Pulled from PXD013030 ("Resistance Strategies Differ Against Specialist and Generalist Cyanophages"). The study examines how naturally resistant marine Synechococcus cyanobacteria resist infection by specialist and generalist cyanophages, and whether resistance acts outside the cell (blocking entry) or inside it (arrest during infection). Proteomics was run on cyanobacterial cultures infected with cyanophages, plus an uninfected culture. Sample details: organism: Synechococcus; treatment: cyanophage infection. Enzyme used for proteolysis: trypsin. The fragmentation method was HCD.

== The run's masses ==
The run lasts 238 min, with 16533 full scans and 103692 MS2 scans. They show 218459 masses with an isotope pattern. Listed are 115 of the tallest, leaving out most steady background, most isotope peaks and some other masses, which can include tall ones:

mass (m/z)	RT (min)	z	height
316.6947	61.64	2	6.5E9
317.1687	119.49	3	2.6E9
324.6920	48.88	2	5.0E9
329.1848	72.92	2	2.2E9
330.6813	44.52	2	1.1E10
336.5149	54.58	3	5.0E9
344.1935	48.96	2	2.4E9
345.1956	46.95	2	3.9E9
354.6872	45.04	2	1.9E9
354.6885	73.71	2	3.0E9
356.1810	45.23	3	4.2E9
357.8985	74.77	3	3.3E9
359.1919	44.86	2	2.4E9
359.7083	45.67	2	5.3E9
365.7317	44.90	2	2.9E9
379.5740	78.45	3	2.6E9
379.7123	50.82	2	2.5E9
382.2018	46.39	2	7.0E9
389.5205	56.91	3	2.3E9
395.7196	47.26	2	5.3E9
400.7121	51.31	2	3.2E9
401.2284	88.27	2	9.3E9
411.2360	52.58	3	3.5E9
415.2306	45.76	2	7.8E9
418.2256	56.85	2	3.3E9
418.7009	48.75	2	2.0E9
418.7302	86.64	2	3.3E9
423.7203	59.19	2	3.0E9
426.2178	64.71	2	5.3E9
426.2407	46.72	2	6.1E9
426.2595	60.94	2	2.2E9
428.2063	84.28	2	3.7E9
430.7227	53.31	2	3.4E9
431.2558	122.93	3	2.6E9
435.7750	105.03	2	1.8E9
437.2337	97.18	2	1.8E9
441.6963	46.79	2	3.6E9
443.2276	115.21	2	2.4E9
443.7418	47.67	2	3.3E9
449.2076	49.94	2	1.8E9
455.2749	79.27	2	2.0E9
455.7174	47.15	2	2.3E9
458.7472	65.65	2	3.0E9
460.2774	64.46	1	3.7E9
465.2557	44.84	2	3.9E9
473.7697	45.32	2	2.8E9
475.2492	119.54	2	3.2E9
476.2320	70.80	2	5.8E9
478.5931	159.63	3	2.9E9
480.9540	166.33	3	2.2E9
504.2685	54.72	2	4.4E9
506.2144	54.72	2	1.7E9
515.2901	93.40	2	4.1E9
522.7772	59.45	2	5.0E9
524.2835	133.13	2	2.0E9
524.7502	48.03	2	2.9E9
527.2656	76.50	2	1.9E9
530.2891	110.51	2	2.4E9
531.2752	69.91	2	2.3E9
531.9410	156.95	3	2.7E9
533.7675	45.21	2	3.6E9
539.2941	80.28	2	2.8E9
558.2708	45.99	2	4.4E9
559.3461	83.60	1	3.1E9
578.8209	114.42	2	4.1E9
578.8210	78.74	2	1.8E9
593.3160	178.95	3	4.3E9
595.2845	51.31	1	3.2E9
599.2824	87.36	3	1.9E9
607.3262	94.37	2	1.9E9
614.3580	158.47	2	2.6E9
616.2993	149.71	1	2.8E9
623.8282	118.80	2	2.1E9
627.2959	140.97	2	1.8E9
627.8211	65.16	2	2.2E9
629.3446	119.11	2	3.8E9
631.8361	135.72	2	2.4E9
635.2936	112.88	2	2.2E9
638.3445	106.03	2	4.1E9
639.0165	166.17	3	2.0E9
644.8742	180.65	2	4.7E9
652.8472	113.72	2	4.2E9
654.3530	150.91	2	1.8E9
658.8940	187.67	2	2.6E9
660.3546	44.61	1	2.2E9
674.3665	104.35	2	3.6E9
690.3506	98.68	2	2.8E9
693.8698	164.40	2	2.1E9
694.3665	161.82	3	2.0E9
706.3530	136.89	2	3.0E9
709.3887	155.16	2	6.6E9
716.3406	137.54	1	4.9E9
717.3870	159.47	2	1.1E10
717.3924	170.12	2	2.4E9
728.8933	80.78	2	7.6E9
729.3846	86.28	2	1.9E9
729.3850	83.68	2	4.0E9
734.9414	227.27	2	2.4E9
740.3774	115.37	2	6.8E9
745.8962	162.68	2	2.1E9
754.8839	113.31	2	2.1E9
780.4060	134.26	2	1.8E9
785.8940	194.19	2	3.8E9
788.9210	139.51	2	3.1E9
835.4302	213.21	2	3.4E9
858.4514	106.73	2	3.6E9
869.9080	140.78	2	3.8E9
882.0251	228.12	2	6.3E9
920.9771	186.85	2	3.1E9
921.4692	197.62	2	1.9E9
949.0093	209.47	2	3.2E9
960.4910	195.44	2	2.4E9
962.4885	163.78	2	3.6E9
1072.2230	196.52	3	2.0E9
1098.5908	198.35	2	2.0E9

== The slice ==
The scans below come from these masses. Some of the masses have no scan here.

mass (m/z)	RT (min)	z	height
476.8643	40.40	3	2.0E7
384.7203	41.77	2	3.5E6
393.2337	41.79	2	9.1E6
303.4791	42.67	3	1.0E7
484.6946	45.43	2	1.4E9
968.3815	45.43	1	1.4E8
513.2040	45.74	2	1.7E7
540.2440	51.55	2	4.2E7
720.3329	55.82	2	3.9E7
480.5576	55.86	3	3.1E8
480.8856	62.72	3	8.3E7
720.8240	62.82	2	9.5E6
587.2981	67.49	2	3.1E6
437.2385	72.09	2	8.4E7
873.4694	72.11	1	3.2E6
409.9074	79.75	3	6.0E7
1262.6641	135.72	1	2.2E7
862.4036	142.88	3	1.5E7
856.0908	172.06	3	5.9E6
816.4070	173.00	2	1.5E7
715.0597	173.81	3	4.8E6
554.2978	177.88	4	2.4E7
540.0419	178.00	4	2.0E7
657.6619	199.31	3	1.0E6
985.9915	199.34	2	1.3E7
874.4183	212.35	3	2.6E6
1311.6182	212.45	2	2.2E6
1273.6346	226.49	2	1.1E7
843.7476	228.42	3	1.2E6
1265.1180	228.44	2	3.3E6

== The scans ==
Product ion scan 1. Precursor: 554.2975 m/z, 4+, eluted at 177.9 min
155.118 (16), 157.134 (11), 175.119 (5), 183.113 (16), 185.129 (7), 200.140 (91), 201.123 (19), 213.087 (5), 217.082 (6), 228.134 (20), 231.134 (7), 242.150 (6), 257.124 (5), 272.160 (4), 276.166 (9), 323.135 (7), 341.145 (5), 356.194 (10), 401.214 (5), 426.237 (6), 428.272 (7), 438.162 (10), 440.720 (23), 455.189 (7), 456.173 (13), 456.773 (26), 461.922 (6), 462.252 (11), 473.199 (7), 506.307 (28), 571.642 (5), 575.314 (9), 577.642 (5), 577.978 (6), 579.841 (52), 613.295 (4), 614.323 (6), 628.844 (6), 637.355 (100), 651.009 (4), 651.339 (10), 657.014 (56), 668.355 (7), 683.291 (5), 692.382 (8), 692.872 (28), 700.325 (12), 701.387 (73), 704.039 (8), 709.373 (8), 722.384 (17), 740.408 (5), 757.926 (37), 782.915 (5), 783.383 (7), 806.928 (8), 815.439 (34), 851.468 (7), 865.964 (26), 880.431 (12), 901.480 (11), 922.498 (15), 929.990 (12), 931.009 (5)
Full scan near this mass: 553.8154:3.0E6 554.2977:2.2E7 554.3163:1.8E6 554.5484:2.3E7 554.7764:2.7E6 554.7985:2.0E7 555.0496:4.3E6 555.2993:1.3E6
What each peak is:
* 175.119 = y1+
* 428.272 = y3+
* 456.773 = y7++
* 506.307 = y8++
* 579.841 = y9++
* 637.355 = y10++
* 701.387 = y11++
* 757.926 = y12++
* 815.439 = y13++
* 865.964 = y14++
* 577.642 = y14+++
* 901.480 = y15++
* 929.990 = y16++
* 228.134 = b2+
* 356.194 = b3+
* 700.325 = b7+
* 628.844 = y10-NH3++
* 692.382 = y11-H2O++
* 692.872 = y11-NH3++
* 806.928 = y13-NH3++
* 200.140 = a2+
* 217.082 = int(TD)
* 242.150 = int(IQ)
* 257.124 = int(QGA)
* 577.978 = y14+++ iso1
Proposed peptides: {"NIQGATDLQDFVGK(cam)LERPR": "55%", "NIQGATDLQDFVGKLE(cam)RPR": "15%", "something else": "30%"}
The fragments leave the site open.

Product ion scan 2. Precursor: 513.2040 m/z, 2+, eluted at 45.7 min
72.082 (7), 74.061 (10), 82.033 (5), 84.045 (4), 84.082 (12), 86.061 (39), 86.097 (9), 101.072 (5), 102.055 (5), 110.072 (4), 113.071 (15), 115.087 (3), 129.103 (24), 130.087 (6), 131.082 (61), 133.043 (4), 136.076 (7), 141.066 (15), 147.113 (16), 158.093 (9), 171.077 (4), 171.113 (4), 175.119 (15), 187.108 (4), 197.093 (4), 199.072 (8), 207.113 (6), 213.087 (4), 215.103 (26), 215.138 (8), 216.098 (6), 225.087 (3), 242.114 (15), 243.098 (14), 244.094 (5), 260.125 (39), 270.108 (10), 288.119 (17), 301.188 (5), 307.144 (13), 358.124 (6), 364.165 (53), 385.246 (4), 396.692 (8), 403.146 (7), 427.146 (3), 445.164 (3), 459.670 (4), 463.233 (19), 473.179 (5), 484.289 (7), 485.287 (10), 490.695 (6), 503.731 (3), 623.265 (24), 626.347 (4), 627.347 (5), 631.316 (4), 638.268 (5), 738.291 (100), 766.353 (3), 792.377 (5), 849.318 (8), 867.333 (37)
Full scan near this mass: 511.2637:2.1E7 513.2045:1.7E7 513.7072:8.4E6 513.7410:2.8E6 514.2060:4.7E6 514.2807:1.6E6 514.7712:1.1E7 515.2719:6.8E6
What each peak is:
* 147.113 = y1+
* 307.144 = y2+
* 364.165 = y3+
* 463.233 = y4+
* 623.265 = y5+
* 738.291 = y6+
* 867.333 = y7+
* 288.119 = b2+
* 403.146 = b3+
* 129.103 = y1-H2O+
* 130.087 = y1-NH3+
* 849.318 = y7-H2O+
* 270.108 = b2-H2O+
* 131.082 = a1+
* 260.125 = a2+
* 72.082 = immonium V
* 74.061 = immonium T
* 84.045 = immonium E-H2O
* 84.082 = immonium K-NH3
* 102.055 = immonium E
* 133.043 = immonium C(cam)
Proposed peptides: {"(cam)-TEDC(cam)VGC(cam)K": "85%", "something else": "15%"}

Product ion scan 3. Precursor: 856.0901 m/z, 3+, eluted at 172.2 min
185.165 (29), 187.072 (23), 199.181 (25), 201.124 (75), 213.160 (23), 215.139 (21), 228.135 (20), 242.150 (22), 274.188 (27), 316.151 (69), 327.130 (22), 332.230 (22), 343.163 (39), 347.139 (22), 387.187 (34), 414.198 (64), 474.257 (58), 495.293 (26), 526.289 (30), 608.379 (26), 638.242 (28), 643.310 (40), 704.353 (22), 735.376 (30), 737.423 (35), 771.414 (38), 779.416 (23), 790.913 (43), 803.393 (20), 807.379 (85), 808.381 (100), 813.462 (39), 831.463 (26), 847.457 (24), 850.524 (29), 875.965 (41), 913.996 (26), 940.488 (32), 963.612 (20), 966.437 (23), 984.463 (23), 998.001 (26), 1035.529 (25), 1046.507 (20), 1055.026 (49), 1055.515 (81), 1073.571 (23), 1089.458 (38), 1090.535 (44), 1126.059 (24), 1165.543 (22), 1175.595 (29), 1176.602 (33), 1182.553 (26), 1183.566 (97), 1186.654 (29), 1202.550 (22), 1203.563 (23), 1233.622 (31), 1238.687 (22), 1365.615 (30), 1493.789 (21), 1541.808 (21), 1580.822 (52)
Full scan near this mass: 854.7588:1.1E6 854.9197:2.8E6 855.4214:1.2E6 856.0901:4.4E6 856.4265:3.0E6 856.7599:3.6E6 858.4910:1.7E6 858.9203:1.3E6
What each peak is:
* 332.230 = y2+
* 495.293 = y3+
* 608.379 = y4+
* 737.423 = y5+
* 1493.789 = y12+
* 1580.822 = y13+
* 790.913 = y13++
* 847.457 = y14++
* 875.965 = y15++
* 940.488 = y16++
* 998.001 = y17++
* 1055.026 = y18++
* 1090.535 = y19++
* 1126.059 = y20++
* 1183.566 = y21++
* 201.124 = b2+
* 316.151 = b3+
* 387.187 = b4+
* 1046.507 = y18-NH3++
Proposed peptides: {"SIDAANDEGISSEDQALLELYK(cam)K": "65%", "SIDAANDEGISSEDQALLELYKK(cam)": "10%", "something else": "25%"}
The fragments leave the site open.

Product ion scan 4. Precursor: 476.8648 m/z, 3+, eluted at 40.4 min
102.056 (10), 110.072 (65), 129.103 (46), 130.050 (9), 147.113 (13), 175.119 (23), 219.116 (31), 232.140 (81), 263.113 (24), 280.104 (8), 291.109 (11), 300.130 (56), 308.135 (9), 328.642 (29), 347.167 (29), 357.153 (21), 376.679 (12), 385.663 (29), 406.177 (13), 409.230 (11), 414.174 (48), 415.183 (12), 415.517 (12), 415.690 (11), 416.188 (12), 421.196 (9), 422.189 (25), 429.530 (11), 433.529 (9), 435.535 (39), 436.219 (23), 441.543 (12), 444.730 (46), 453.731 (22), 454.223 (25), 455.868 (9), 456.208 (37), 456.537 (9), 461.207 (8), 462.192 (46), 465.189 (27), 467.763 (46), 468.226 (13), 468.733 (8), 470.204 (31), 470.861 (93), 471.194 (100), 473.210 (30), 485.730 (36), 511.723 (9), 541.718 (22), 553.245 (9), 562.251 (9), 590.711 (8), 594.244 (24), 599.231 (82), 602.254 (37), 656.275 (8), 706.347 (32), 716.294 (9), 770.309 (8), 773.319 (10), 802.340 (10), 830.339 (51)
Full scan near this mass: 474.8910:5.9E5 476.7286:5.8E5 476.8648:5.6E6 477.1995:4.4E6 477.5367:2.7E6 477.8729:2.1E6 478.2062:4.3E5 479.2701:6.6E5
What each peak is:
* 175.119 = y1+
* 232.140 = y2+
* 347.167 = y3+
* 462.192 = y4+
* 300.130 = y5++
* 656.275 = y6+
* 328.642 = y6++
* 357.153 = y7++
* 770.309 = y8+
* 385.663 = y8++
* 414.174 = y9++
* 416.188 = b4+
* 473.210 = b5+
* 602.254 = b6+
* 716.294 = b8+
* 773.319 = b9+
* 830.339 = b10+
* 541.718 = b12++
* 599.231 = b13++
* 590.711 = b13-NH3++
* 802.340 = a10+
* 470.861 = parent-H2O+++
* 471.194 = parent-NH3+++
* 102.056 = immonium E
* 110.072 = immonium H
Proposed peptides: {"RDSGGEGGGGHDDGR": "99%"}

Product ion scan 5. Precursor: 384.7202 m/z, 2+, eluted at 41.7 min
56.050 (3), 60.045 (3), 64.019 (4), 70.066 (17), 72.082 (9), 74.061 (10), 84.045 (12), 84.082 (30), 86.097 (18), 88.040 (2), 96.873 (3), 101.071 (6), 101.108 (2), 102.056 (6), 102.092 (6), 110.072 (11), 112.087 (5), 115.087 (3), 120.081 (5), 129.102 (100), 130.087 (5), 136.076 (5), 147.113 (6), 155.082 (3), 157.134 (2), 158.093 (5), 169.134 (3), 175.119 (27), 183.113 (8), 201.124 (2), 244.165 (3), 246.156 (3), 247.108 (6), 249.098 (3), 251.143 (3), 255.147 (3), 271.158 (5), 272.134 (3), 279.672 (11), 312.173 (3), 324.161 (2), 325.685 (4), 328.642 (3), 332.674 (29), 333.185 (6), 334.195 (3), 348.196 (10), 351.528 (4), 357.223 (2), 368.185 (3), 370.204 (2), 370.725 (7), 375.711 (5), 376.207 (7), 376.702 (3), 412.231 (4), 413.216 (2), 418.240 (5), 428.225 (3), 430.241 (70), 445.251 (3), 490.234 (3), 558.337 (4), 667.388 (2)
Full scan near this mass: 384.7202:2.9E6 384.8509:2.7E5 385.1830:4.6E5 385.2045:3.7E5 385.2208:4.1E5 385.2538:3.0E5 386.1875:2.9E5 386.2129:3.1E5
What each peak is:
* 175.119 = y1+
* 246.156 = y2+
* 333.185 = y3+
* 430.241 = y4+
* 558.337 = y5+
* 279.672 = y5++
* 158.093 = y1-NH3+
* 412.231 = y4-H2O+
* 413.216 = y4-NH3+
* 271.158 = y5-NH3++
* 418.240 = b4-H2O+
* 84.045 = a1+
* 183.113 = a2+
* 376.207 = parent-NH3++
* 60.045 = immonium S
* 70.066 = immonium P
* 72.082 = immonium V
* 84.082 = immonium K-NH3
* 101.071 = immonium Q
* 101.108 = immonium K
* 112.087 = immonium R-NH3
Proposed peptides: {"(pyro)-QVKPSAR": "90%"}

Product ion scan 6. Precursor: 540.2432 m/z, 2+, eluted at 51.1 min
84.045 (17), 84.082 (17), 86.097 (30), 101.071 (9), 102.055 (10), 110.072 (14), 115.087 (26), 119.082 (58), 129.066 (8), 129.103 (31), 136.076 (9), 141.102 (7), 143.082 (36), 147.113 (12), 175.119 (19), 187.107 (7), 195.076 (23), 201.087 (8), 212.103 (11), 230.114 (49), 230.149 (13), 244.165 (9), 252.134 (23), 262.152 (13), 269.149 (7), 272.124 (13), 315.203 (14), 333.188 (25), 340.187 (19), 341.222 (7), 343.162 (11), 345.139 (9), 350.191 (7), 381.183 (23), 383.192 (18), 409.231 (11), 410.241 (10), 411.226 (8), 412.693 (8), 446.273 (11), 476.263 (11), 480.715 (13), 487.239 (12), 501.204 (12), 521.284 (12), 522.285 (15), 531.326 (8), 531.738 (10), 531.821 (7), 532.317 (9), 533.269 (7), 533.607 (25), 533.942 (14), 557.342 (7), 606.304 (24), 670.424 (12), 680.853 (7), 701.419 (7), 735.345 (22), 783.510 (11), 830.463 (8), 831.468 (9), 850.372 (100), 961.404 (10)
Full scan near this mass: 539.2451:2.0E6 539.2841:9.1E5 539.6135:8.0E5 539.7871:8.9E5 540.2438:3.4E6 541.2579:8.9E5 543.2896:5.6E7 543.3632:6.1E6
What each peak is:
* 175.119 = y1+
* 262.152 = y2+
* 333.188 = y3+
* 446.273 = y4+
* 606.304 = y5+
* 735.345 = y6+
* 850.372 = y7+
* 230.114 = b2+
* 345.139 = b3+
* 961.404 = y8-NH3+
* 480.715 = y8-H2O++
* 212.103 = b2-H2O+
* 84.045 = immonium E-H2O
* 86.097 = immonium L/I
* 101.071 = immonium Q
* 102.055 = immonium E
Proposed peptides: {"TQDEC(cam)IASR": "99%"}

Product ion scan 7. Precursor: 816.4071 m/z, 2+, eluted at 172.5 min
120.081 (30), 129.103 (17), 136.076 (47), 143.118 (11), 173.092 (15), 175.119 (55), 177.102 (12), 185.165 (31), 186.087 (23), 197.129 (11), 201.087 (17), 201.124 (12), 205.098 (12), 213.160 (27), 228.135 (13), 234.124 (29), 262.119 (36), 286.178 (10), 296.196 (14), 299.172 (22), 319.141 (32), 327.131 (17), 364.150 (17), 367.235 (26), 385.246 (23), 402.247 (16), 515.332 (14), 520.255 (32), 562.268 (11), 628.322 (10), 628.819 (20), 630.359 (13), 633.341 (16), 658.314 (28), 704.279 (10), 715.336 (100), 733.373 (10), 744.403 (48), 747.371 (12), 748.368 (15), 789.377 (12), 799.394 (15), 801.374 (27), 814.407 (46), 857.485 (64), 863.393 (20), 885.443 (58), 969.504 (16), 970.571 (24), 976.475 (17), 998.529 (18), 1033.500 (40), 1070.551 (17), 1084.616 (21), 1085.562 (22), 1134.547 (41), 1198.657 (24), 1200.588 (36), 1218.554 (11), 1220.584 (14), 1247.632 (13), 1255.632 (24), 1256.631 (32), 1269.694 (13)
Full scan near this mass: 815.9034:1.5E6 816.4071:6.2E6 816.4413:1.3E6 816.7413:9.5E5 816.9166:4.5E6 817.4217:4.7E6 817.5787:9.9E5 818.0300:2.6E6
What each peak is:
* 175.119 = y1+
* 658.314 = y6+
* 715.336 = y7+
* 814.407 = y8+
* 885.443 = y9+
* 998.529 = y10+
* 1085.562 = y11+
* 1200.588 = y12+
* 205.098 = b2+
* 319.141 = b3+
* 747.371 = b7+
* 801.374 = b8-NH3+
* 177.102 = a2+
* 228.135 = int(AVG)
* 120.081 = immonium F
Proposed peptides: {"GFNIDSLAVGPAEADR": "99%"}

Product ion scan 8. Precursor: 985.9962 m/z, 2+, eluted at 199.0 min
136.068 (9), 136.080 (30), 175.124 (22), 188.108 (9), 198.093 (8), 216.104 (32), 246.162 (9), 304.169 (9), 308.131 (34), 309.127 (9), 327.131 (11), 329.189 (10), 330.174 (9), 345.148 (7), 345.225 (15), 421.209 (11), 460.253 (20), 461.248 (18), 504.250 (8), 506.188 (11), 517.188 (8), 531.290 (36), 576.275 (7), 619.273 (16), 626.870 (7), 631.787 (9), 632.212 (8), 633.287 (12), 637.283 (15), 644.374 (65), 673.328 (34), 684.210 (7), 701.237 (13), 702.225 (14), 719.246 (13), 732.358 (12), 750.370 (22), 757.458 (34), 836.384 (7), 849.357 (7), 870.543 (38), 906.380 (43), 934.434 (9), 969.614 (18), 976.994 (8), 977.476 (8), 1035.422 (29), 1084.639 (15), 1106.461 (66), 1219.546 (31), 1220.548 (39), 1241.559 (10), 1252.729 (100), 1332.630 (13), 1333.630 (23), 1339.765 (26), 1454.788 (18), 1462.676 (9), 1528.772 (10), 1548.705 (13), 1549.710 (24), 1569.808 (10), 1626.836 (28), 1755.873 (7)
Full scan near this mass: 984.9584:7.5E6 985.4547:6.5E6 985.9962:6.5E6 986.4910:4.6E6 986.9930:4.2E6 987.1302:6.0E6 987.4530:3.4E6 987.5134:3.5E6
What each peak is:
* 345.225 = y3+
* 460.253 = y4+
* 531.290 = y5+
* 644.374 = y6+
* 757.458 = y7+
* 870.543 = y8+
* 969.614 = y9+
* 1084.639 = y10+
* 1252.729 = y12+
* 626.870 = y12++
* 1339.765 = y13+
* 1454.788 = y14+
* 1569.808 = y15+
* 1626.836 = y16+
* 1755.873 = y17+
* 517.188 = b5+
* 632.212 = b6+
* 719.246 = b7+
* 327.131 = b3-H2O+
* 701.237 = b7-H2O+
* 702.225 = b7-NH3+
* 977.476 = parent-NH3++
Proposed peptides: {"NTEGDDSPADVLILADVAR": "90%"}

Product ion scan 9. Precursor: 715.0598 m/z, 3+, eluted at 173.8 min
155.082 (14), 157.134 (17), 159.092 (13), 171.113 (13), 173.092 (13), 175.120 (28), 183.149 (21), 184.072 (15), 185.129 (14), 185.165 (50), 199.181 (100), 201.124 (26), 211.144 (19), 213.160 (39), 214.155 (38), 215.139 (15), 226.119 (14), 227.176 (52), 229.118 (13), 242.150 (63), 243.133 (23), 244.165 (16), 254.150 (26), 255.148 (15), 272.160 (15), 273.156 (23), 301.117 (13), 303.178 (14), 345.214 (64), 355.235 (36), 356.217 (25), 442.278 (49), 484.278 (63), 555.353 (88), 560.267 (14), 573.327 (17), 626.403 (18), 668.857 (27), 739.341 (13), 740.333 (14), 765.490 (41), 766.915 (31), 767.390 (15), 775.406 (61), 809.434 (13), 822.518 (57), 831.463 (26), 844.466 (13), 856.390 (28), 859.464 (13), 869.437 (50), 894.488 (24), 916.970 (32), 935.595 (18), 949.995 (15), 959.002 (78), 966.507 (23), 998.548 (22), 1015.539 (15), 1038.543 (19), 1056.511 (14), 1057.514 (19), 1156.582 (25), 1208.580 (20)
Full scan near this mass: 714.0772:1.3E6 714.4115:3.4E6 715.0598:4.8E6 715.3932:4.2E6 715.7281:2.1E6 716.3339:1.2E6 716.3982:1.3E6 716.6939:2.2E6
What each peak is:
* 345.214 = y3+
* 555.353 = y5+
* 765.490 = y7+
* 822.518 = y8+
* 935.595 = y9+
* 894.488 = y18++
* 959.002 = y19++
* 1015.539 = y20++
* 227.176 = b2+
* 356.217 = b3+
* 1208.580 = b12+
* 949.995 = y19-H2O++
* 199.181 = a2+
* 242.150 = int(AIG)
Proposed peptides: {"IIETADQTAATAIGPIPLPTK with a sodium ion in place of a proton (+21.982 Da); the site is not settled": "40%", "something else": "60%"}

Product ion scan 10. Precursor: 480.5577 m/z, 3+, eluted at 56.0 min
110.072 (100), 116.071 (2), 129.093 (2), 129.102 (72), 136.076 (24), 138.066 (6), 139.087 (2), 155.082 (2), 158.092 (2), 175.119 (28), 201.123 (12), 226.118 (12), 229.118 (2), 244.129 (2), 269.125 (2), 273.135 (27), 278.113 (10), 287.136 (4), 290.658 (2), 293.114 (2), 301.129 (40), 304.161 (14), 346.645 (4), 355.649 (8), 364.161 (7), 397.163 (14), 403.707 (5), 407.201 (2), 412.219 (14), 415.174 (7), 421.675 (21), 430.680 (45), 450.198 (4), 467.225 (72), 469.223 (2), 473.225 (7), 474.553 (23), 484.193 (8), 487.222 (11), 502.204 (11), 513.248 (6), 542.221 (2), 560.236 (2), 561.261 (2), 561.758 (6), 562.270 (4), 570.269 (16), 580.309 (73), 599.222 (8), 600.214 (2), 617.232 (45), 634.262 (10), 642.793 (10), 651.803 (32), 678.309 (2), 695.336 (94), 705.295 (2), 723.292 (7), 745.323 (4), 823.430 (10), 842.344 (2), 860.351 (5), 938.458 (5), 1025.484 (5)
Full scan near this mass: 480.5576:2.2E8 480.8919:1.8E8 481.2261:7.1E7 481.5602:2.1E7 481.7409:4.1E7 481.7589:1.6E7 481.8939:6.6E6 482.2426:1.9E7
What each peak is:
* 175.119 = y1+
* 304.161 = y2+
* 467.225 = y3+
* 580.309 = y4+
* 290.658 = y4++
* 695.336 = y5+
* 823.430 = y6+
* 412.219 = y6++
* 938.458 = y7+
* 1025.484 = y8+
* 513.248 = y8++
* 570.269 = y9++
* 651.803 = y10++
* 301.129 = b2+
* 415.174 = b3+
* 502.204 = b4+
* 617.232 = b5+
* 745.323 = b6+
* 860.351 = b7+
* 430.680 = b7++
* 487.222 = b8++
* 158.092 = y1-NH3+
* 287.136 = y2-NH3+
* 450.198 = y3-NH3+
* 678.309 = y5-NH3+
* 403.707 = y6-NH3++
* 561.261 = y9-H2O++
* 561.758 = y9-NH3++
* 642.793 = y10-H2O++
* 397.163 = b3-H2O+
* 484.193 = b4-H2O+
* 599.222 = b5-H2O+
* 364.161 = b6-H2O++
* 842.344 = b7-H2O+
* 421.675 = b7-H2O++
* 560.236 = b9-NH3++
* 273.135 = a2+
* 474.553 = parent-H2O+++
* 201.123 = int(DL-CO)
* 229.118 = int(DL)
* 244.129 = int(DK)
* 278.113 = int(YN)
* 293.114 = int(YE)
* 110.072 = immonium H
* 136.076 = immonium Y
Proposed peptides: {"HYNSDKDLYER": "99%"}

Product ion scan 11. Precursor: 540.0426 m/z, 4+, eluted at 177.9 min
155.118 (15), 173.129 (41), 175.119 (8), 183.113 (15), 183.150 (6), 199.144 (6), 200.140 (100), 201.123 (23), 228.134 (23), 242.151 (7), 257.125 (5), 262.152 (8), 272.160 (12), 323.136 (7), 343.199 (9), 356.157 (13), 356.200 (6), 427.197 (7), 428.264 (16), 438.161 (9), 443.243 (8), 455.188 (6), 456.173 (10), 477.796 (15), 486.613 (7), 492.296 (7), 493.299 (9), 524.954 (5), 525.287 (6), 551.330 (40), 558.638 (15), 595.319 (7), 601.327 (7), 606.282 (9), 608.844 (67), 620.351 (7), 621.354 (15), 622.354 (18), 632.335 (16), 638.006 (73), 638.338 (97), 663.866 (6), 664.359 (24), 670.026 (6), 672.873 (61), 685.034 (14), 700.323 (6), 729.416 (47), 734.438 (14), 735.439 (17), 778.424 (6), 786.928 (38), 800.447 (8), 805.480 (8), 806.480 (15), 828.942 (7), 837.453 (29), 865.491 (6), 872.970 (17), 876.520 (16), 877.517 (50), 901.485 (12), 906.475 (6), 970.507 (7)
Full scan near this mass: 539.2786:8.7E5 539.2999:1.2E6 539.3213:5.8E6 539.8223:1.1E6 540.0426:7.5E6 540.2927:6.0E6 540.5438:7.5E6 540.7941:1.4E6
What each peak is:
* 175.119 = y1+
* 428.264 = y7++
* 477.796 = y8++
* 551.330 = y9++
* 608.844 = y10++
* 672.873 = y11++
* 729.416 = y12++
* 486.613 = y12+++
* 786.928 = y13++
* 524.954 = y13+++
* 837.453 = y14++
* 558.638 = y14+++
* 872.970 = y15++
* 901.485 = y16++
* 601.327 = y16+++
* 228.134 = b2+
* 700.323 = b7+
* 663.866 = y11-H2O++
* 664.359 = y11-NH3++
* 828.942 = y14-NH3++
* 200.140 = a2+
* 242.151 = int(IQ)
* 257.125 = int(QGA)
* 525.287 = y13+++ iso1
Proposed peptides: {"NIQGATDLQDFVGKLERPR": "99%"}

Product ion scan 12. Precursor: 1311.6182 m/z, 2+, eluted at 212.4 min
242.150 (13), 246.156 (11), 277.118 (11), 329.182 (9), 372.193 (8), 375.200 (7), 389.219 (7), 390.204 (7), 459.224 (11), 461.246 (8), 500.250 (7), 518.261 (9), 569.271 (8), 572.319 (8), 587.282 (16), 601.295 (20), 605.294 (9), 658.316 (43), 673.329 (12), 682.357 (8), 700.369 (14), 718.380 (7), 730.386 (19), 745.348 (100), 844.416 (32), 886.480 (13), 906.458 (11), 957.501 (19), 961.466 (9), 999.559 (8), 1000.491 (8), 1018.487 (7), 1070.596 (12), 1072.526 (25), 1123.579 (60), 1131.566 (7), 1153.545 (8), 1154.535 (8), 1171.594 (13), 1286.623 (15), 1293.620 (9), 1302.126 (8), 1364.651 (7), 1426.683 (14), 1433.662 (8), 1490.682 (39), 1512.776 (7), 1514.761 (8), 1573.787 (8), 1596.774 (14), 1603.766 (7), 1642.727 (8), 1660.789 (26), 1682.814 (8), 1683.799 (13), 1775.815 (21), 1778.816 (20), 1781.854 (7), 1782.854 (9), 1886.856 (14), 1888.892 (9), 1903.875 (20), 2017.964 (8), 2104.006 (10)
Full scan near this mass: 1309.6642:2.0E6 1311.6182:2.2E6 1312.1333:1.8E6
What each peak is:
* 246.156 = y2+
* 375.200 = y3+
* 601.295 = y5+
* 658.316 = y6+
* 745.348 = y7+
* 844.416 = y8+
* 957.501 = y9+
* 1072.526 = y10+
* 1171.594 = y11+
* 1286.623 = y12+
* 1433.662 = y13+
* 1490.682 = y14+
* 1603.766 = y15+
* 1660.789 = y16+
* 1775.815 = y17+
* 1903.875 = y18+
* 2104.006 = y20+
* 277.118 = b2+
* 390.204 = b3+
* 518.261 = b4+
* 605.294 = b5+
* 718.380 = b6+
* 961.466 = b8+
* 1018.487 = b9+
* 1131.566 = b10+
* 1426.683 = y14-CH4SO+
* 1886.856 = y18-NH3+
* 372.193 = b3-H2O+
* 500.250 = b4-H2O+
* 587.282 = b5-H2O+
* 700.369 = b6-H2O+
* 1302.126 = parent-H2O++
* 242.150 = int(LQ)
* 329.182 = int(LQS)
* 389.219 = int(FLQ)
Proposed peptides: {"EFLQSIQDGLGM(ox)DVDLVSGPEEAR as its M+1 isotope": "90%"}

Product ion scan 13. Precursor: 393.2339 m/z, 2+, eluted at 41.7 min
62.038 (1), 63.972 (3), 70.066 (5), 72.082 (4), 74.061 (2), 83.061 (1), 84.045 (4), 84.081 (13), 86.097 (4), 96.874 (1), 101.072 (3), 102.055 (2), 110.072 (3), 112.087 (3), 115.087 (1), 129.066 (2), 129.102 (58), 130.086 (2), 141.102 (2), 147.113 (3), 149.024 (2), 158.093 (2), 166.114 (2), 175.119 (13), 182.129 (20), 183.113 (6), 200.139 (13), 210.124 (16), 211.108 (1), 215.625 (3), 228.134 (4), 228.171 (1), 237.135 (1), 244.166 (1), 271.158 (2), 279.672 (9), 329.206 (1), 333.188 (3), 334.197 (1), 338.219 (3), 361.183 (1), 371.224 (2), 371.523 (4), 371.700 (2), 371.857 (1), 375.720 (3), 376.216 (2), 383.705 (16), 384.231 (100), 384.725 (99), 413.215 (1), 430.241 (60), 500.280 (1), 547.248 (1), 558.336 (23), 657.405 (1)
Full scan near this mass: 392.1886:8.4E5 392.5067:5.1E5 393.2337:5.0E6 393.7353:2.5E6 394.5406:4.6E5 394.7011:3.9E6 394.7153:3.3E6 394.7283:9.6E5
Compared with scan 5, this peptide measures about 17.03 Da heavier. Shared peaks include scan 5's y1+, y3+, y4+, y5+ and y5++.
What each peak is:
* 175.119 = y1+
* 333.188 = y3+
* 430.241 = y4+
* 215.625 = y4++
* 558.336 = y5+
* 279.672 = y5++
* 657.405 = y6+
* 329.206 = y6++
* 228.134 = b2+
* 158.093 = y1-NH3+
* 413.215 = y4-NH3+
* 271.158 = y5-NH3++
* 210.124 = b2-H2O+
* 211.108 = b2-NH3+
* 338.219 = b3-H2O+
* 101.072 = a1+
* 200.139 = a2+
* 384.231 = parent-H2O++
* 384.725 = parent-NH3++
* 228.171 = int(VK)
* 70.066 = immonium P
* 72.082 = immonium V
* 84.045 = immonium Q-NH3
* 84.081 = immonium K-NH3
* 112.087 = immonium R-NH3
Proposed peptides: {"QVKPSAR": "95%"}

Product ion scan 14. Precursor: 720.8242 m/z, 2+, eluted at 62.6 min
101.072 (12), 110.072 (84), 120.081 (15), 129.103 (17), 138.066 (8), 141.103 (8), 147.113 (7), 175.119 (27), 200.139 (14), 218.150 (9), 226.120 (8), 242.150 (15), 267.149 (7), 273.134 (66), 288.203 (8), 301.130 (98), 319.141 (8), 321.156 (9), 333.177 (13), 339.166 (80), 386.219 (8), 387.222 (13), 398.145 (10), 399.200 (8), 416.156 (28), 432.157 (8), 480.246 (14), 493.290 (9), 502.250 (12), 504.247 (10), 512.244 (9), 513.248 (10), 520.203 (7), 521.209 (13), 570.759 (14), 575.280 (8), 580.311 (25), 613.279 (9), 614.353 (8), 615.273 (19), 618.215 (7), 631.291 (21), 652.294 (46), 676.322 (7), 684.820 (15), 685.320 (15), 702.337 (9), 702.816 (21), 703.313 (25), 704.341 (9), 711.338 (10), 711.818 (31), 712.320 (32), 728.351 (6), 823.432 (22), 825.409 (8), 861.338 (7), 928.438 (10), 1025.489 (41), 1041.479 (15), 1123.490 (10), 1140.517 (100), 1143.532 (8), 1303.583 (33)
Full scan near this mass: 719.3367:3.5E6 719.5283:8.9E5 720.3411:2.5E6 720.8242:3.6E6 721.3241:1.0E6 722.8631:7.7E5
Compared with scan 10, this peptide measures about 0.98 Da heavier. Recurring here: scan 10's b2+, y1+, y4+, y6+, y8+ and y8++. Moved by the same mass, divided by the ion's charge: that scan's b3+ to 416.156, b5+ to 618.215, b7+ to 861.338, y9++ to 570.759, y10++ to 652.294.
What each peak is:
* 175.119 = y1+
* 580.311 = y4+
* 823.432 = y6+
* 1025.489 = y8+
* 513.248 = y8++
* 1140.517 = y9+
* 570.759 = y9++
* 1303.583 = y10+
* 652.294 = y10++
* 301.130 = b2+
* 416.156 = b3+
* 618.215 = b5+
* 861.338 = b7+
* 339.166 = y5-H2O++
* 504.247 = y8-H2O++
* 1123.490 = y9-NH3+
* 398.145 = b3-H2O+
* 273.134 = a2+
* 711.818 = parent-H2O++
* 110.072 = immonium H
* 712.320 = parent-H2O++ iso1
Proposed peptides: {"HYN(deam)SDKDLYER": "99%"}

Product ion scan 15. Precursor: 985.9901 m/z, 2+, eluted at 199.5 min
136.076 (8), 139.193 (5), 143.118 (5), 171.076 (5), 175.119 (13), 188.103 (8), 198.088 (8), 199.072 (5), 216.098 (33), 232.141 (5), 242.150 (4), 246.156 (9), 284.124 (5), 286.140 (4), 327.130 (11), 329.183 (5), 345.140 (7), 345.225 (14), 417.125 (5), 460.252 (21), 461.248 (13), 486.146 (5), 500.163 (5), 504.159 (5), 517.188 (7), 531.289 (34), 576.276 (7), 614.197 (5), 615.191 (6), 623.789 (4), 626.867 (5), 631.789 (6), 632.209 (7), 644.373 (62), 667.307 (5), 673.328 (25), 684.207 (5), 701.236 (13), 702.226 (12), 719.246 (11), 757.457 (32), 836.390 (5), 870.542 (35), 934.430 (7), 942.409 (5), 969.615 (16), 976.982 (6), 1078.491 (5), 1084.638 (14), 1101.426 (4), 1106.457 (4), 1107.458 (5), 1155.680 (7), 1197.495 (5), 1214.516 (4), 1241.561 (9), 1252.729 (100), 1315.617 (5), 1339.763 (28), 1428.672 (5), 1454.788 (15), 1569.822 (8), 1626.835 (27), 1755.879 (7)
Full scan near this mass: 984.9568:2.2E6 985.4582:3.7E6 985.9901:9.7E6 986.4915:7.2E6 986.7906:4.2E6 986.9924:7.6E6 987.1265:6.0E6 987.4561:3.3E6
The same precursor as scan 8 and at about the same time. The peaks in common include scan 8's y10+, y12+, y12++, y13+, y14+, y15+, y16+ and y17+.
What each peak is:
* 175.119 = y1+
* 246.156 = y2+
* 345.225 = y3+
* 460.252 = y4+
* 531.289 = y5+
* 644.373 = y6+
* 757.457 = y7+
* 870.542 = y8+
* 969.615 = y9+
* 1084.638 = y10+
* 1155.680 = y11+
* 1252.729 = y12+
* 626.867 = y12++
* 1339.763 = y13+
* 1454.788 = y14+
* 1569.822 = y15+
* 1626.835 = y16+
* 1755.879 = y17+
* 216.098 = b2+
* 345.140 = b3+
* 517.188 = b5+
* 719.246 = b7+
* 1101.426 = b11+
* 1214.516 = b12+
* 198.088 = b2-H2O+
* 199.072 = b2-NH3+
* 327.130 = b3-H2O+
* 500.163 = b5-NH3+
* 615.191 = b6-NH3+
* 701.236 = b7-H2O+
* 702.226 = b7-NH3+
* 1197.495 = b12-NH3+
* 188.103 = a2+
* 976.982 = parent-H2O++
* 284.124 = int(PAD)
* 286.140 = int(ADV)
* 417.125 = int(EGDD)
Proposed peptides: {"NTEGDDSPADVLILADVAR": "99%"}

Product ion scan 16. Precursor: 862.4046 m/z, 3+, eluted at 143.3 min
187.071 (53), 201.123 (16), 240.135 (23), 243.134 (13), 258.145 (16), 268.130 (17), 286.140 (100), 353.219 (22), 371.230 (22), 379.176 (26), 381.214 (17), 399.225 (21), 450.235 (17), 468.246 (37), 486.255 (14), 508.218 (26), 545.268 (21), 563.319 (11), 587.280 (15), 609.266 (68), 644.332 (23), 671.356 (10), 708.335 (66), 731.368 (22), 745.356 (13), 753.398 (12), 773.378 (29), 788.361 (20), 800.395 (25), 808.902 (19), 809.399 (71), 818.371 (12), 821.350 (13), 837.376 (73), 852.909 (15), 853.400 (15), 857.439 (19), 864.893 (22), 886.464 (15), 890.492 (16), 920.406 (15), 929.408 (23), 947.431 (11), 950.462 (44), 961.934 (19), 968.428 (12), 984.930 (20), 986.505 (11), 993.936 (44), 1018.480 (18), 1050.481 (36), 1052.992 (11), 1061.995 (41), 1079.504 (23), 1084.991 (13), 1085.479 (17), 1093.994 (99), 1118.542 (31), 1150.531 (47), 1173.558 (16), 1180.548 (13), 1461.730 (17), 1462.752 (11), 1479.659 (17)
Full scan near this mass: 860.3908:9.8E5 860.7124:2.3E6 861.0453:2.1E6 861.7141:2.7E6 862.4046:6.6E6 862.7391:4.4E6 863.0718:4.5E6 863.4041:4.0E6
What each peak is:
* 379.176 = y3+
* 508.218 = y4+
* 609.266 = y5+
* 708.335 = y6+
* 837.376 = y7+
* 950.462 = y8+
* 1079.504 = y9+
* 1180.548 = y10+
* 864.893 = y15++
* 929.408 = y16++
* 993.936 = y17++
* 1050.481 = y18++
* 1093.994 = y19++
* 1150.531 = y20++
* 187.071 = b2+
* 286.140 = b3+
* 399.225 = b4+
* 486.255 = b5+
* 818.371 = b15++
* 545.268 = y5-CH4SO+
* 644.332 = y6-CH4SO+
* 773.378 = y7-CH4SO+
* 886.464 = y8-CH4SO+
* 1479.659 = y13-CH4SO+
* 920.406 = y16-H2O++
* 961.934 = y17-CH4SO++
* 984.930 = y17-H2O++
* 1018.480 = y18-CH4SO++
* 1061.995 = y19-CH4SO++
* 1084.991 = y19-H2O++
* 1085.479 = y19-NH3++
* 1118.542 = y20-CH4SO++
* 268.130 = b3-H2O+
* 381.214 = b4-H2O+
* 468.246 = b5-H2O+
* 258.145 = a3+
* 371.230 = a4+
* 201.123 = int(IS)
* 243.134 = int(LE)
Proposed peptides: {"EGVISLEEGKSM(ox)ETELEVTEGM(ox)R": "99%"}

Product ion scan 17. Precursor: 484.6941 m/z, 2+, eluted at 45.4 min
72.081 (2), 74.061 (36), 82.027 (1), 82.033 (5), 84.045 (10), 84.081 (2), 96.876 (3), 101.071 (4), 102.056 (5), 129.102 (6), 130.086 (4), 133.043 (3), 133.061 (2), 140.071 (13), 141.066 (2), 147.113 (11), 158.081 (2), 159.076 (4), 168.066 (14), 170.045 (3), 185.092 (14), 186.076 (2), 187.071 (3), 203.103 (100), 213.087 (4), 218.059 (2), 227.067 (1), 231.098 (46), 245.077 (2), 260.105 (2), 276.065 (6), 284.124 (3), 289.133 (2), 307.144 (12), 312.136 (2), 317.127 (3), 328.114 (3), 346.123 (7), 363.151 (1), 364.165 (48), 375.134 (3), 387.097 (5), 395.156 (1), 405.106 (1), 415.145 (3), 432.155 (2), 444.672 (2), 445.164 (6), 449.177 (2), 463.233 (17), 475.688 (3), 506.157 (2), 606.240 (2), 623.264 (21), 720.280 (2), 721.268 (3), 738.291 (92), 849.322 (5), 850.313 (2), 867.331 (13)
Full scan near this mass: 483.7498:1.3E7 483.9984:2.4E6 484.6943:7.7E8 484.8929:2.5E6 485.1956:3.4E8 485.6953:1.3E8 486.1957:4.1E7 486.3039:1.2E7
Against scan 2, the neutral mass is about 57.02 Da lighter. The peaks in common include that scan's y1+, y2+, y3+, y4+, y5+, y6+ and y7+. Shifted by that mass: that scan's b2+ to 231.098, b3+ to 346.123.
What each peak is:
* 147.113 = y1+
* 307.144 = y2+
* 364.165 = y3+
* 463.233 = y4+
* 623.264 = y5+
* 312.136 = y5++
* 738.291 = y6+
* 867.331 = y7+
* 231.098 = b2+
* 346.123 = b3+
* 506.157 = b4+
* 129.102 = y1-H2O+
* 130.086 = y1-NH3+
* 289.133 = y2-H2O+
* 606.240 = y5-NH3+
* 720.280 = y6-H2O+
* 721.268 = y6-NH3+
* 849.322 = y7-H2O+
* 850.313 = y7-NH3+
* 213.087 = b2-H2O+
* 328.114 = b3-H2O+
* 74.061 = a1+
* 203.103 = a2+
* 475.688 = parent-H2O++
* 218.059 = int(GC(cam))
* 227.067 = int(ED-H2O)
* 245.077 = int(ED)
* 260.105 = int(C(cam)V)
* 276.065 = int(DC(cam))
* 317.127 = int(C(cam)VG)
* 375.134 = int(DC(cam)V)
* 387.097 = int(EDC(cam)-H2O)
* 405.106 = int(EDC(cam))
* 432.155 = int(DC(cam)VG)
* 72.081 = immonium V
* 84.045 = immonium E-H2O
* 84.081 = immonium K-NH3
* 102.056 = immonium E
* 133.043 = immonium C(cam)
Proposed peptides: {"TEDC(cam)VGC(cam)K": "99%"}

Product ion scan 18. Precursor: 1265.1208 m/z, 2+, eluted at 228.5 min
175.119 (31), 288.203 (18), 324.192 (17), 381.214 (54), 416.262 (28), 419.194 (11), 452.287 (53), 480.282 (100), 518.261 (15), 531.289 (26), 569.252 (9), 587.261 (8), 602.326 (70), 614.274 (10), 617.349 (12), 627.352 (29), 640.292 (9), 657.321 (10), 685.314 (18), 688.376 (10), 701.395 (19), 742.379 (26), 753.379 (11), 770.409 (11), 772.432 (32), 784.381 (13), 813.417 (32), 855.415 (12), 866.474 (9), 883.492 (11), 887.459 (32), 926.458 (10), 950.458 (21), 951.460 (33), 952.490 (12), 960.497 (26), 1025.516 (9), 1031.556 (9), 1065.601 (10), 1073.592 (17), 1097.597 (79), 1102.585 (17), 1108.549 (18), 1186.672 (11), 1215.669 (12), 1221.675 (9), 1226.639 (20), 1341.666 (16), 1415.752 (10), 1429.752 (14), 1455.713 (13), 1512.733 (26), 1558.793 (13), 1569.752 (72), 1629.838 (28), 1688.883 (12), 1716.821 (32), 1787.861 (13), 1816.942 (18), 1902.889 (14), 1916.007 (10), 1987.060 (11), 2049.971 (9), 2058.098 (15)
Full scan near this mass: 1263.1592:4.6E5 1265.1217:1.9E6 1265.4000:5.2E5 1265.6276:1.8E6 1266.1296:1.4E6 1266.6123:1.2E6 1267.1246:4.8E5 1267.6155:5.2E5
What each peak is:
* 175.119 = y1+
* 288.203 = y2+
* 416.262 = y3+
* 531.289 = y4+
* 602.326 = y5+
* 701.395 = y6+
* 772.432 = y7+
* 887.459 = y8+
* 1097.597 = y10+
* 1226.639 = y11+
* 1341.666 = y12+
* 1455.713 = y13+
* 1512.733 = y14+
* 1569.752 = y15+
* 1716.821 = y16+
* 1787.861 = y17+
* 1902.889 = y18+
* 2049.971 = y19+
* 324.192 = b3+
* 381.214 = b4+
* 480.282 = b5+
* 627.352 = b6+
* 742.379 = b7+
* 813.417 = b8+
* 452.287 = a5+
* 419.194 = int(GVFD)
Proposed peptides: {"(pyro)-QLVGVFDAFGGNDEPIDAVADQLR": "99%"}

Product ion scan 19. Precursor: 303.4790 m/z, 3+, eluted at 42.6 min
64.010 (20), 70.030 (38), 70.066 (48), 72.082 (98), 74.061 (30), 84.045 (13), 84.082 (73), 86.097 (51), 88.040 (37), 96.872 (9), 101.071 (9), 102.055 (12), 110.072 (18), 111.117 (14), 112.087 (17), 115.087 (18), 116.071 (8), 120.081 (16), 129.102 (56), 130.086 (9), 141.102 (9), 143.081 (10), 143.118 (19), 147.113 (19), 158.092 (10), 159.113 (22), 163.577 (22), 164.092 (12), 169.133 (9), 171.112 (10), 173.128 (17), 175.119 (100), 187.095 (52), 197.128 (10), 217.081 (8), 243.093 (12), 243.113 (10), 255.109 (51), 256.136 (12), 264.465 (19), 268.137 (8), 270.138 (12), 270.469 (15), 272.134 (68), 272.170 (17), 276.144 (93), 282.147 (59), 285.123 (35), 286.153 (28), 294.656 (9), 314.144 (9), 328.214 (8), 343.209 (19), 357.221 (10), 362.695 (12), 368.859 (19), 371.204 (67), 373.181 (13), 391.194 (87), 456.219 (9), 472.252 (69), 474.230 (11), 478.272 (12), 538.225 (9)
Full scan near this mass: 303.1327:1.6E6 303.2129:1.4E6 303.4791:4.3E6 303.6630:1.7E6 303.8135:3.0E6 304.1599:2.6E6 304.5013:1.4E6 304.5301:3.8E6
What each peak is:
* 175.119 = y1+
* 391.194 = y3+
* 538.225 = y4+
* 272.134 = b2+
* 371.204 = b3+
* 158.092 = y1-NH3+
* 286.153 = y2-H2O+
* 373.181 = y3-H2O+
* 187.095 = y3-H2O++
* 474.230 = y4-CH4SO+
* 255.109 = b2-NH3+
* 88.040 = a1+
* 343.209 = a3+
* 282.147 = parent-CH4SO+++
* 72.082 = immonium V
* 84.045 = immonium E-H2O
* 102.055 = immonium E
* 112.087 = immonium R-NH3
Proposed peptides: {"DRVM(ox)SER": "75%", "something else": "25%"}

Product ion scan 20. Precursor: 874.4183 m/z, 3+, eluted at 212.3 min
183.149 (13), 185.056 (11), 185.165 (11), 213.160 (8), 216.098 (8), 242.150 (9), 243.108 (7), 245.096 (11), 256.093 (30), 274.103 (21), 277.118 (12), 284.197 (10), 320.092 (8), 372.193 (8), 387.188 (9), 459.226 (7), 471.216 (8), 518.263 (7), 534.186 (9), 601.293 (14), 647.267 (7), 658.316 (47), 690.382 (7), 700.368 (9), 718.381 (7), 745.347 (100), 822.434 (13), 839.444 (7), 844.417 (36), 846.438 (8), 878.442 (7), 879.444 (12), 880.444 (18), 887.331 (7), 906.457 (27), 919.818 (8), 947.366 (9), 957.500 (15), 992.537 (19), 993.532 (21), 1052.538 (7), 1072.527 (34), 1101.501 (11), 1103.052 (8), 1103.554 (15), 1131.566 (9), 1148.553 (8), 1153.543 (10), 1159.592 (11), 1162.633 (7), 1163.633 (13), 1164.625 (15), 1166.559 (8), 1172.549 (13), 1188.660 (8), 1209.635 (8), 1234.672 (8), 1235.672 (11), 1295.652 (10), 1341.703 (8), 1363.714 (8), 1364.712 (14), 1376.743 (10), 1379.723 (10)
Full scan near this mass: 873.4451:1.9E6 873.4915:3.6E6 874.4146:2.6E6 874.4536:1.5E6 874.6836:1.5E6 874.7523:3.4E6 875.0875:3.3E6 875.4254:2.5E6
What each peak is:
* 601.293 = y5+
* 658.316 = y6+
* 745.347 = y7+
* 844.417 = y8+
* 957.500 = y9+
* 1072.527 = y10+
* 277.118 = b2+
* 518.263 = b4+
* 718.381 = b6+
* 846.438 = b7+
* 1131.566 = b10+
* 372.193 = b3-H2O+
* 700.368 = b6-H2O+
* 690.382 = a6+
* 320.092 = int(GM(ox)D)
Proposed peptides: {"EFLQSIQDGLGM(ox)DVDLVSGPEEAR": "90%"}

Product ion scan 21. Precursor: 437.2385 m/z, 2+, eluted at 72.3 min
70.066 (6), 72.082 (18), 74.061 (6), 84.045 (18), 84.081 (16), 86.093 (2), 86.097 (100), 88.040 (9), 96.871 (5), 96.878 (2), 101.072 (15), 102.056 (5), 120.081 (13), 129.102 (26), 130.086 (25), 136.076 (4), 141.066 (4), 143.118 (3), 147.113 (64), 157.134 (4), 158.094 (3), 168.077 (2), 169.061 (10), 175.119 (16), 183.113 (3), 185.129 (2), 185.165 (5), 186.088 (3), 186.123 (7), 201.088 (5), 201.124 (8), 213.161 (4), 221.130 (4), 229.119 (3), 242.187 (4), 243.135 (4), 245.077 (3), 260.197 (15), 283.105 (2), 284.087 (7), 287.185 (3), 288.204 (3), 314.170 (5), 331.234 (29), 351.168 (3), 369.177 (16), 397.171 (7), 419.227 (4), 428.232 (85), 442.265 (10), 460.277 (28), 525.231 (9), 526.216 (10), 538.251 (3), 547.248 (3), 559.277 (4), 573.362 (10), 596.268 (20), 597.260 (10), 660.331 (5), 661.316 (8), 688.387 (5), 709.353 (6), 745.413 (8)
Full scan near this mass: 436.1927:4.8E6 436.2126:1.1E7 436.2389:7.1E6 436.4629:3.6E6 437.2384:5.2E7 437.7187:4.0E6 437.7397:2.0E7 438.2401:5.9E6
What each peak is:
* 147.113 = y1+
* 260.197 = y2+
* 331.234 = y3+
* 460.277 = y4+
* 573.362 = y5+
* 287.185 = y5++
* 688.387 = y6+
* 745.413 = y7+
* 186.088 = b2+
* 129.102 = y1-H2O+
* 130.086 = y1-NH3+
* 242.187 = y2-H2O+
* 442.265 = y4-H2O+
* 168.077 = b2-H2O+
* 169.061 = b2-NH3+
* 283.105 = b3-H2O+
* 284.087 = b3-NH3+
* 397.171 = b4-NH3+
* 525.231 = b5-H2O+
* 526.216 = b5-NH3+
* 596.268 = b6-H2O+
* 709.353 = b7-H2O+
* 101.072 = a1+
* 158.094 = a2+
* 428.232 = parent-H2O++
* 157.134 = int(AI-CO)
* 185.129 = int(AI)
* 201.088 = int(EA)
* 201.124 = int(DL-CO)
* 229.119 = int(DL)
* 243.135 = int(LE)
* 314.170 = int(LEA)
* 84.045 = immonium E-H2O
* 84.081 = immonium K-NH3
* 86.097 = immonium L/I
* 88.040 = immonium D
* 102.056 = immonium E
Proposed peptides: {"QGDLEAIK": "99%"}

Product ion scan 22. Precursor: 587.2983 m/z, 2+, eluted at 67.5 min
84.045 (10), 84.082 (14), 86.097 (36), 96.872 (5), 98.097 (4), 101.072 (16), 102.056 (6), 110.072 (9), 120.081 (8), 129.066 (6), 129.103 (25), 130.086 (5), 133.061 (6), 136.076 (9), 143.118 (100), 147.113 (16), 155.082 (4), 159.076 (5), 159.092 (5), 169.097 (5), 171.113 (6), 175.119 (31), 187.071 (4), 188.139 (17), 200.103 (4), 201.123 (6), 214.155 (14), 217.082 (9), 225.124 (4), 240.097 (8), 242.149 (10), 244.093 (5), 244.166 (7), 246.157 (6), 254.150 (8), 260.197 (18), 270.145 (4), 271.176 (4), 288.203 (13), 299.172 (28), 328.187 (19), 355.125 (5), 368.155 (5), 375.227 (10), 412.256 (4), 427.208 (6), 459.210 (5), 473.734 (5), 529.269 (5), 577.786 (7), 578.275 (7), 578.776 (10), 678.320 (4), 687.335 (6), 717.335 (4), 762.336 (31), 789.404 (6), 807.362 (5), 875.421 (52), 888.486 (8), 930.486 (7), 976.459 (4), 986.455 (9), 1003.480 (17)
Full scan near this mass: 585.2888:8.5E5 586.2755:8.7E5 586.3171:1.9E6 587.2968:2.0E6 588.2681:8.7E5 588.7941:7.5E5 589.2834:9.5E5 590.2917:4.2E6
What each peak is:
* 175.119 = y1+
* 762.336 = y6+
* 875.421 = y7+
* 1003.480 = y8+
* 171.113 = b1+
* 299.172 = b2+
* 412.256 = b3+
* 986.455 = y8-NH3+
* 143.118 = a1+
* 271.176 = a2+
* 201.123 = int(LS)
* 214.155 = int(QL-CO)
* 242.149 = int(QL)
* 244.093 = int(QD)
* 84.045 = immonium E-H2O
* 86.097 = immonium L/I
* 101.072 = immonium Q
* 102.056 = immonium E
Proposed peptides: {"(cam)-IQLSQEQDR": "85%", "something else": "15%"}

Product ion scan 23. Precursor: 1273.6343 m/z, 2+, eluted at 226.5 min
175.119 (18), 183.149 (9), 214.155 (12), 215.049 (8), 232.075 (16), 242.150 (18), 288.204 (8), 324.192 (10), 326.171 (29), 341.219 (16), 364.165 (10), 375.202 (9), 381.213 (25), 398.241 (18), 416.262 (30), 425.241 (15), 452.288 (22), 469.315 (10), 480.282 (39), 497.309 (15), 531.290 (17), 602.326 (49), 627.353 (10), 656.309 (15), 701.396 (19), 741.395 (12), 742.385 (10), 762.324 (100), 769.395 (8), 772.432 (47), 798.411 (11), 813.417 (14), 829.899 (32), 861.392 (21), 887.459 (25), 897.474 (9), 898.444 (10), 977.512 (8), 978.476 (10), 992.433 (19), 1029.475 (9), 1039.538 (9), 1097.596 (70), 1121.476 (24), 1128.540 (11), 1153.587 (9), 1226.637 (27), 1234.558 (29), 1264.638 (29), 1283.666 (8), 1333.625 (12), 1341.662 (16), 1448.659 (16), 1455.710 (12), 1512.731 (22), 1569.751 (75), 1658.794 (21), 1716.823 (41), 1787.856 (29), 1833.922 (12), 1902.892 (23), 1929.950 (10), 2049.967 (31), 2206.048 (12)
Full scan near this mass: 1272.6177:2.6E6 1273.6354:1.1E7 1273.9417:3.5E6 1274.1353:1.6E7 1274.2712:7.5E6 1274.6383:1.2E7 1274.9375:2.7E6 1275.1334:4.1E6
Against scan 18, this peptide measures about 17.03 Da heavier. The peaks in common include scan 18's y12+, y13+, y14+, y15+, y16+, y17+, y18+ and y19+. Moved by the same mass: scan 18's b3+ to 341.219, b4+ to 398.241, b5+ to 497.309.
What each peak is:
* 175.119 = y1+
* 288.204 = y2+
* 416.262 = y3+
* 531.290 = y4+
* 602.326 = y5+
* 701.396 = y6+
* 772.432 = y7+
* 887.459 = y8+
* 1097.596 = y10+
* 1226.637 = y11+
* 1341.662 = y12+
* 1455.710 = y13+
* 1512.731 = y14+
* 1569.751 = y15+
* 1716.823 = y16+
* 1787.856 = y17+
* 1902.892 = y18+
* 2049.967 = y19+
* 2206.048 = y21+
* 242.150 = b2+
* 341.219 = b3+
* 398.241 = b4+
* 497.309 = b5+
* 977.512 = b9+
* 324.192 = b3-NH3+
* 381.213 = b4-NH3+
* 480.282 = b5-NH3+
* 627.353 = b6-NH3+
* 741.395 = b7-H2O+
* 742.385 = b7-NH3+
* 813.417 = b8-NH3+
* 214.155 = a2+
* 469.315 = a5+
* 1264.638 = parent-H2O++
* 326.171 = int(PID)
Proposed peptides: {"QLVGVFDAFGGNDEPIDAVADQLR": "99%"}

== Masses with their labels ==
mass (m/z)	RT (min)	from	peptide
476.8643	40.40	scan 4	RDSGGEGGGGHDDGR
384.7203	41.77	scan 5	(pyro)-QVKPSAR
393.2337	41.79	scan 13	QVKPSAR
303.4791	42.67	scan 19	DRVM(ox)SER (uncertain)
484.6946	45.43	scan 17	TEDC(cam)VGC(cam)K
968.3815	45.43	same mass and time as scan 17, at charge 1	TEDC(cam)VGC(cam)K
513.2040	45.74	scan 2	(cam)-TEDC(cam)VGC(cam)K
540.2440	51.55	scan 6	TQDEC(cam)IASR
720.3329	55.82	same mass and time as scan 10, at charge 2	HYNSDKDLYER
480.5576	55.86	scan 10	HYNSDKDLYER
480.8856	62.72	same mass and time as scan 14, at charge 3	HYN(deam)SDKDLYER
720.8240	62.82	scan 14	HYN(deam)SDKDLYER
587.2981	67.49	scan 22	(cam)-IQLSQEQDR
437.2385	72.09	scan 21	QGDLEAIK
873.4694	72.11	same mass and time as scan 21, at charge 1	QGDLEAIK
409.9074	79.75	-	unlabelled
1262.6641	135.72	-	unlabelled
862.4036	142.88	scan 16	EGVISLEEGKSM(ox)ETELEVTEGM(ox)R
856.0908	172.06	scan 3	SIDAANDEGISSEDQALLELYK(cam)K (uncertain)
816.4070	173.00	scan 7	GFNIDSLAVGPAEADR
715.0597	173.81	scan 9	IIETADQTAATAIGPIPLPTK with a sodium ion in place of a proton (+21.982 Da) (unlocalised) (only a guess)
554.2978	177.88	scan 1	NIQGATDLQDFVGK(cam)LERPR (uncertain)
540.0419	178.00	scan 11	NIQGATDLQDFVGKLERPR
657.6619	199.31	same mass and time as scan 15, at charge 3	NTEGDDSPADVLILADVAR
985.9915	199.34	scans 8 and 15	NTEGDDSPADVLILADVAR
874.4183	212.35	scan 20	EFLQSIQDGLGM(ox)DVDLVSGPEEAR
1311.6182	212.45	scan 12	EFLQSIQDGLGM(ox)DVDLVSGPEEAR as its M+1 isotope
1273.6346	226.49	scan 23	QLVGVFDAFGGNDEPIDAVADQLR
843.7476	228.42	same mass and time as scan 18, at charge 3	(pyro)-QLVGVFDAFGGNDEPIDAVADQLR
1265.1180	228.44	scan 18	(pyro)-QLVGVFDAFGGNDEPIDAVADQLR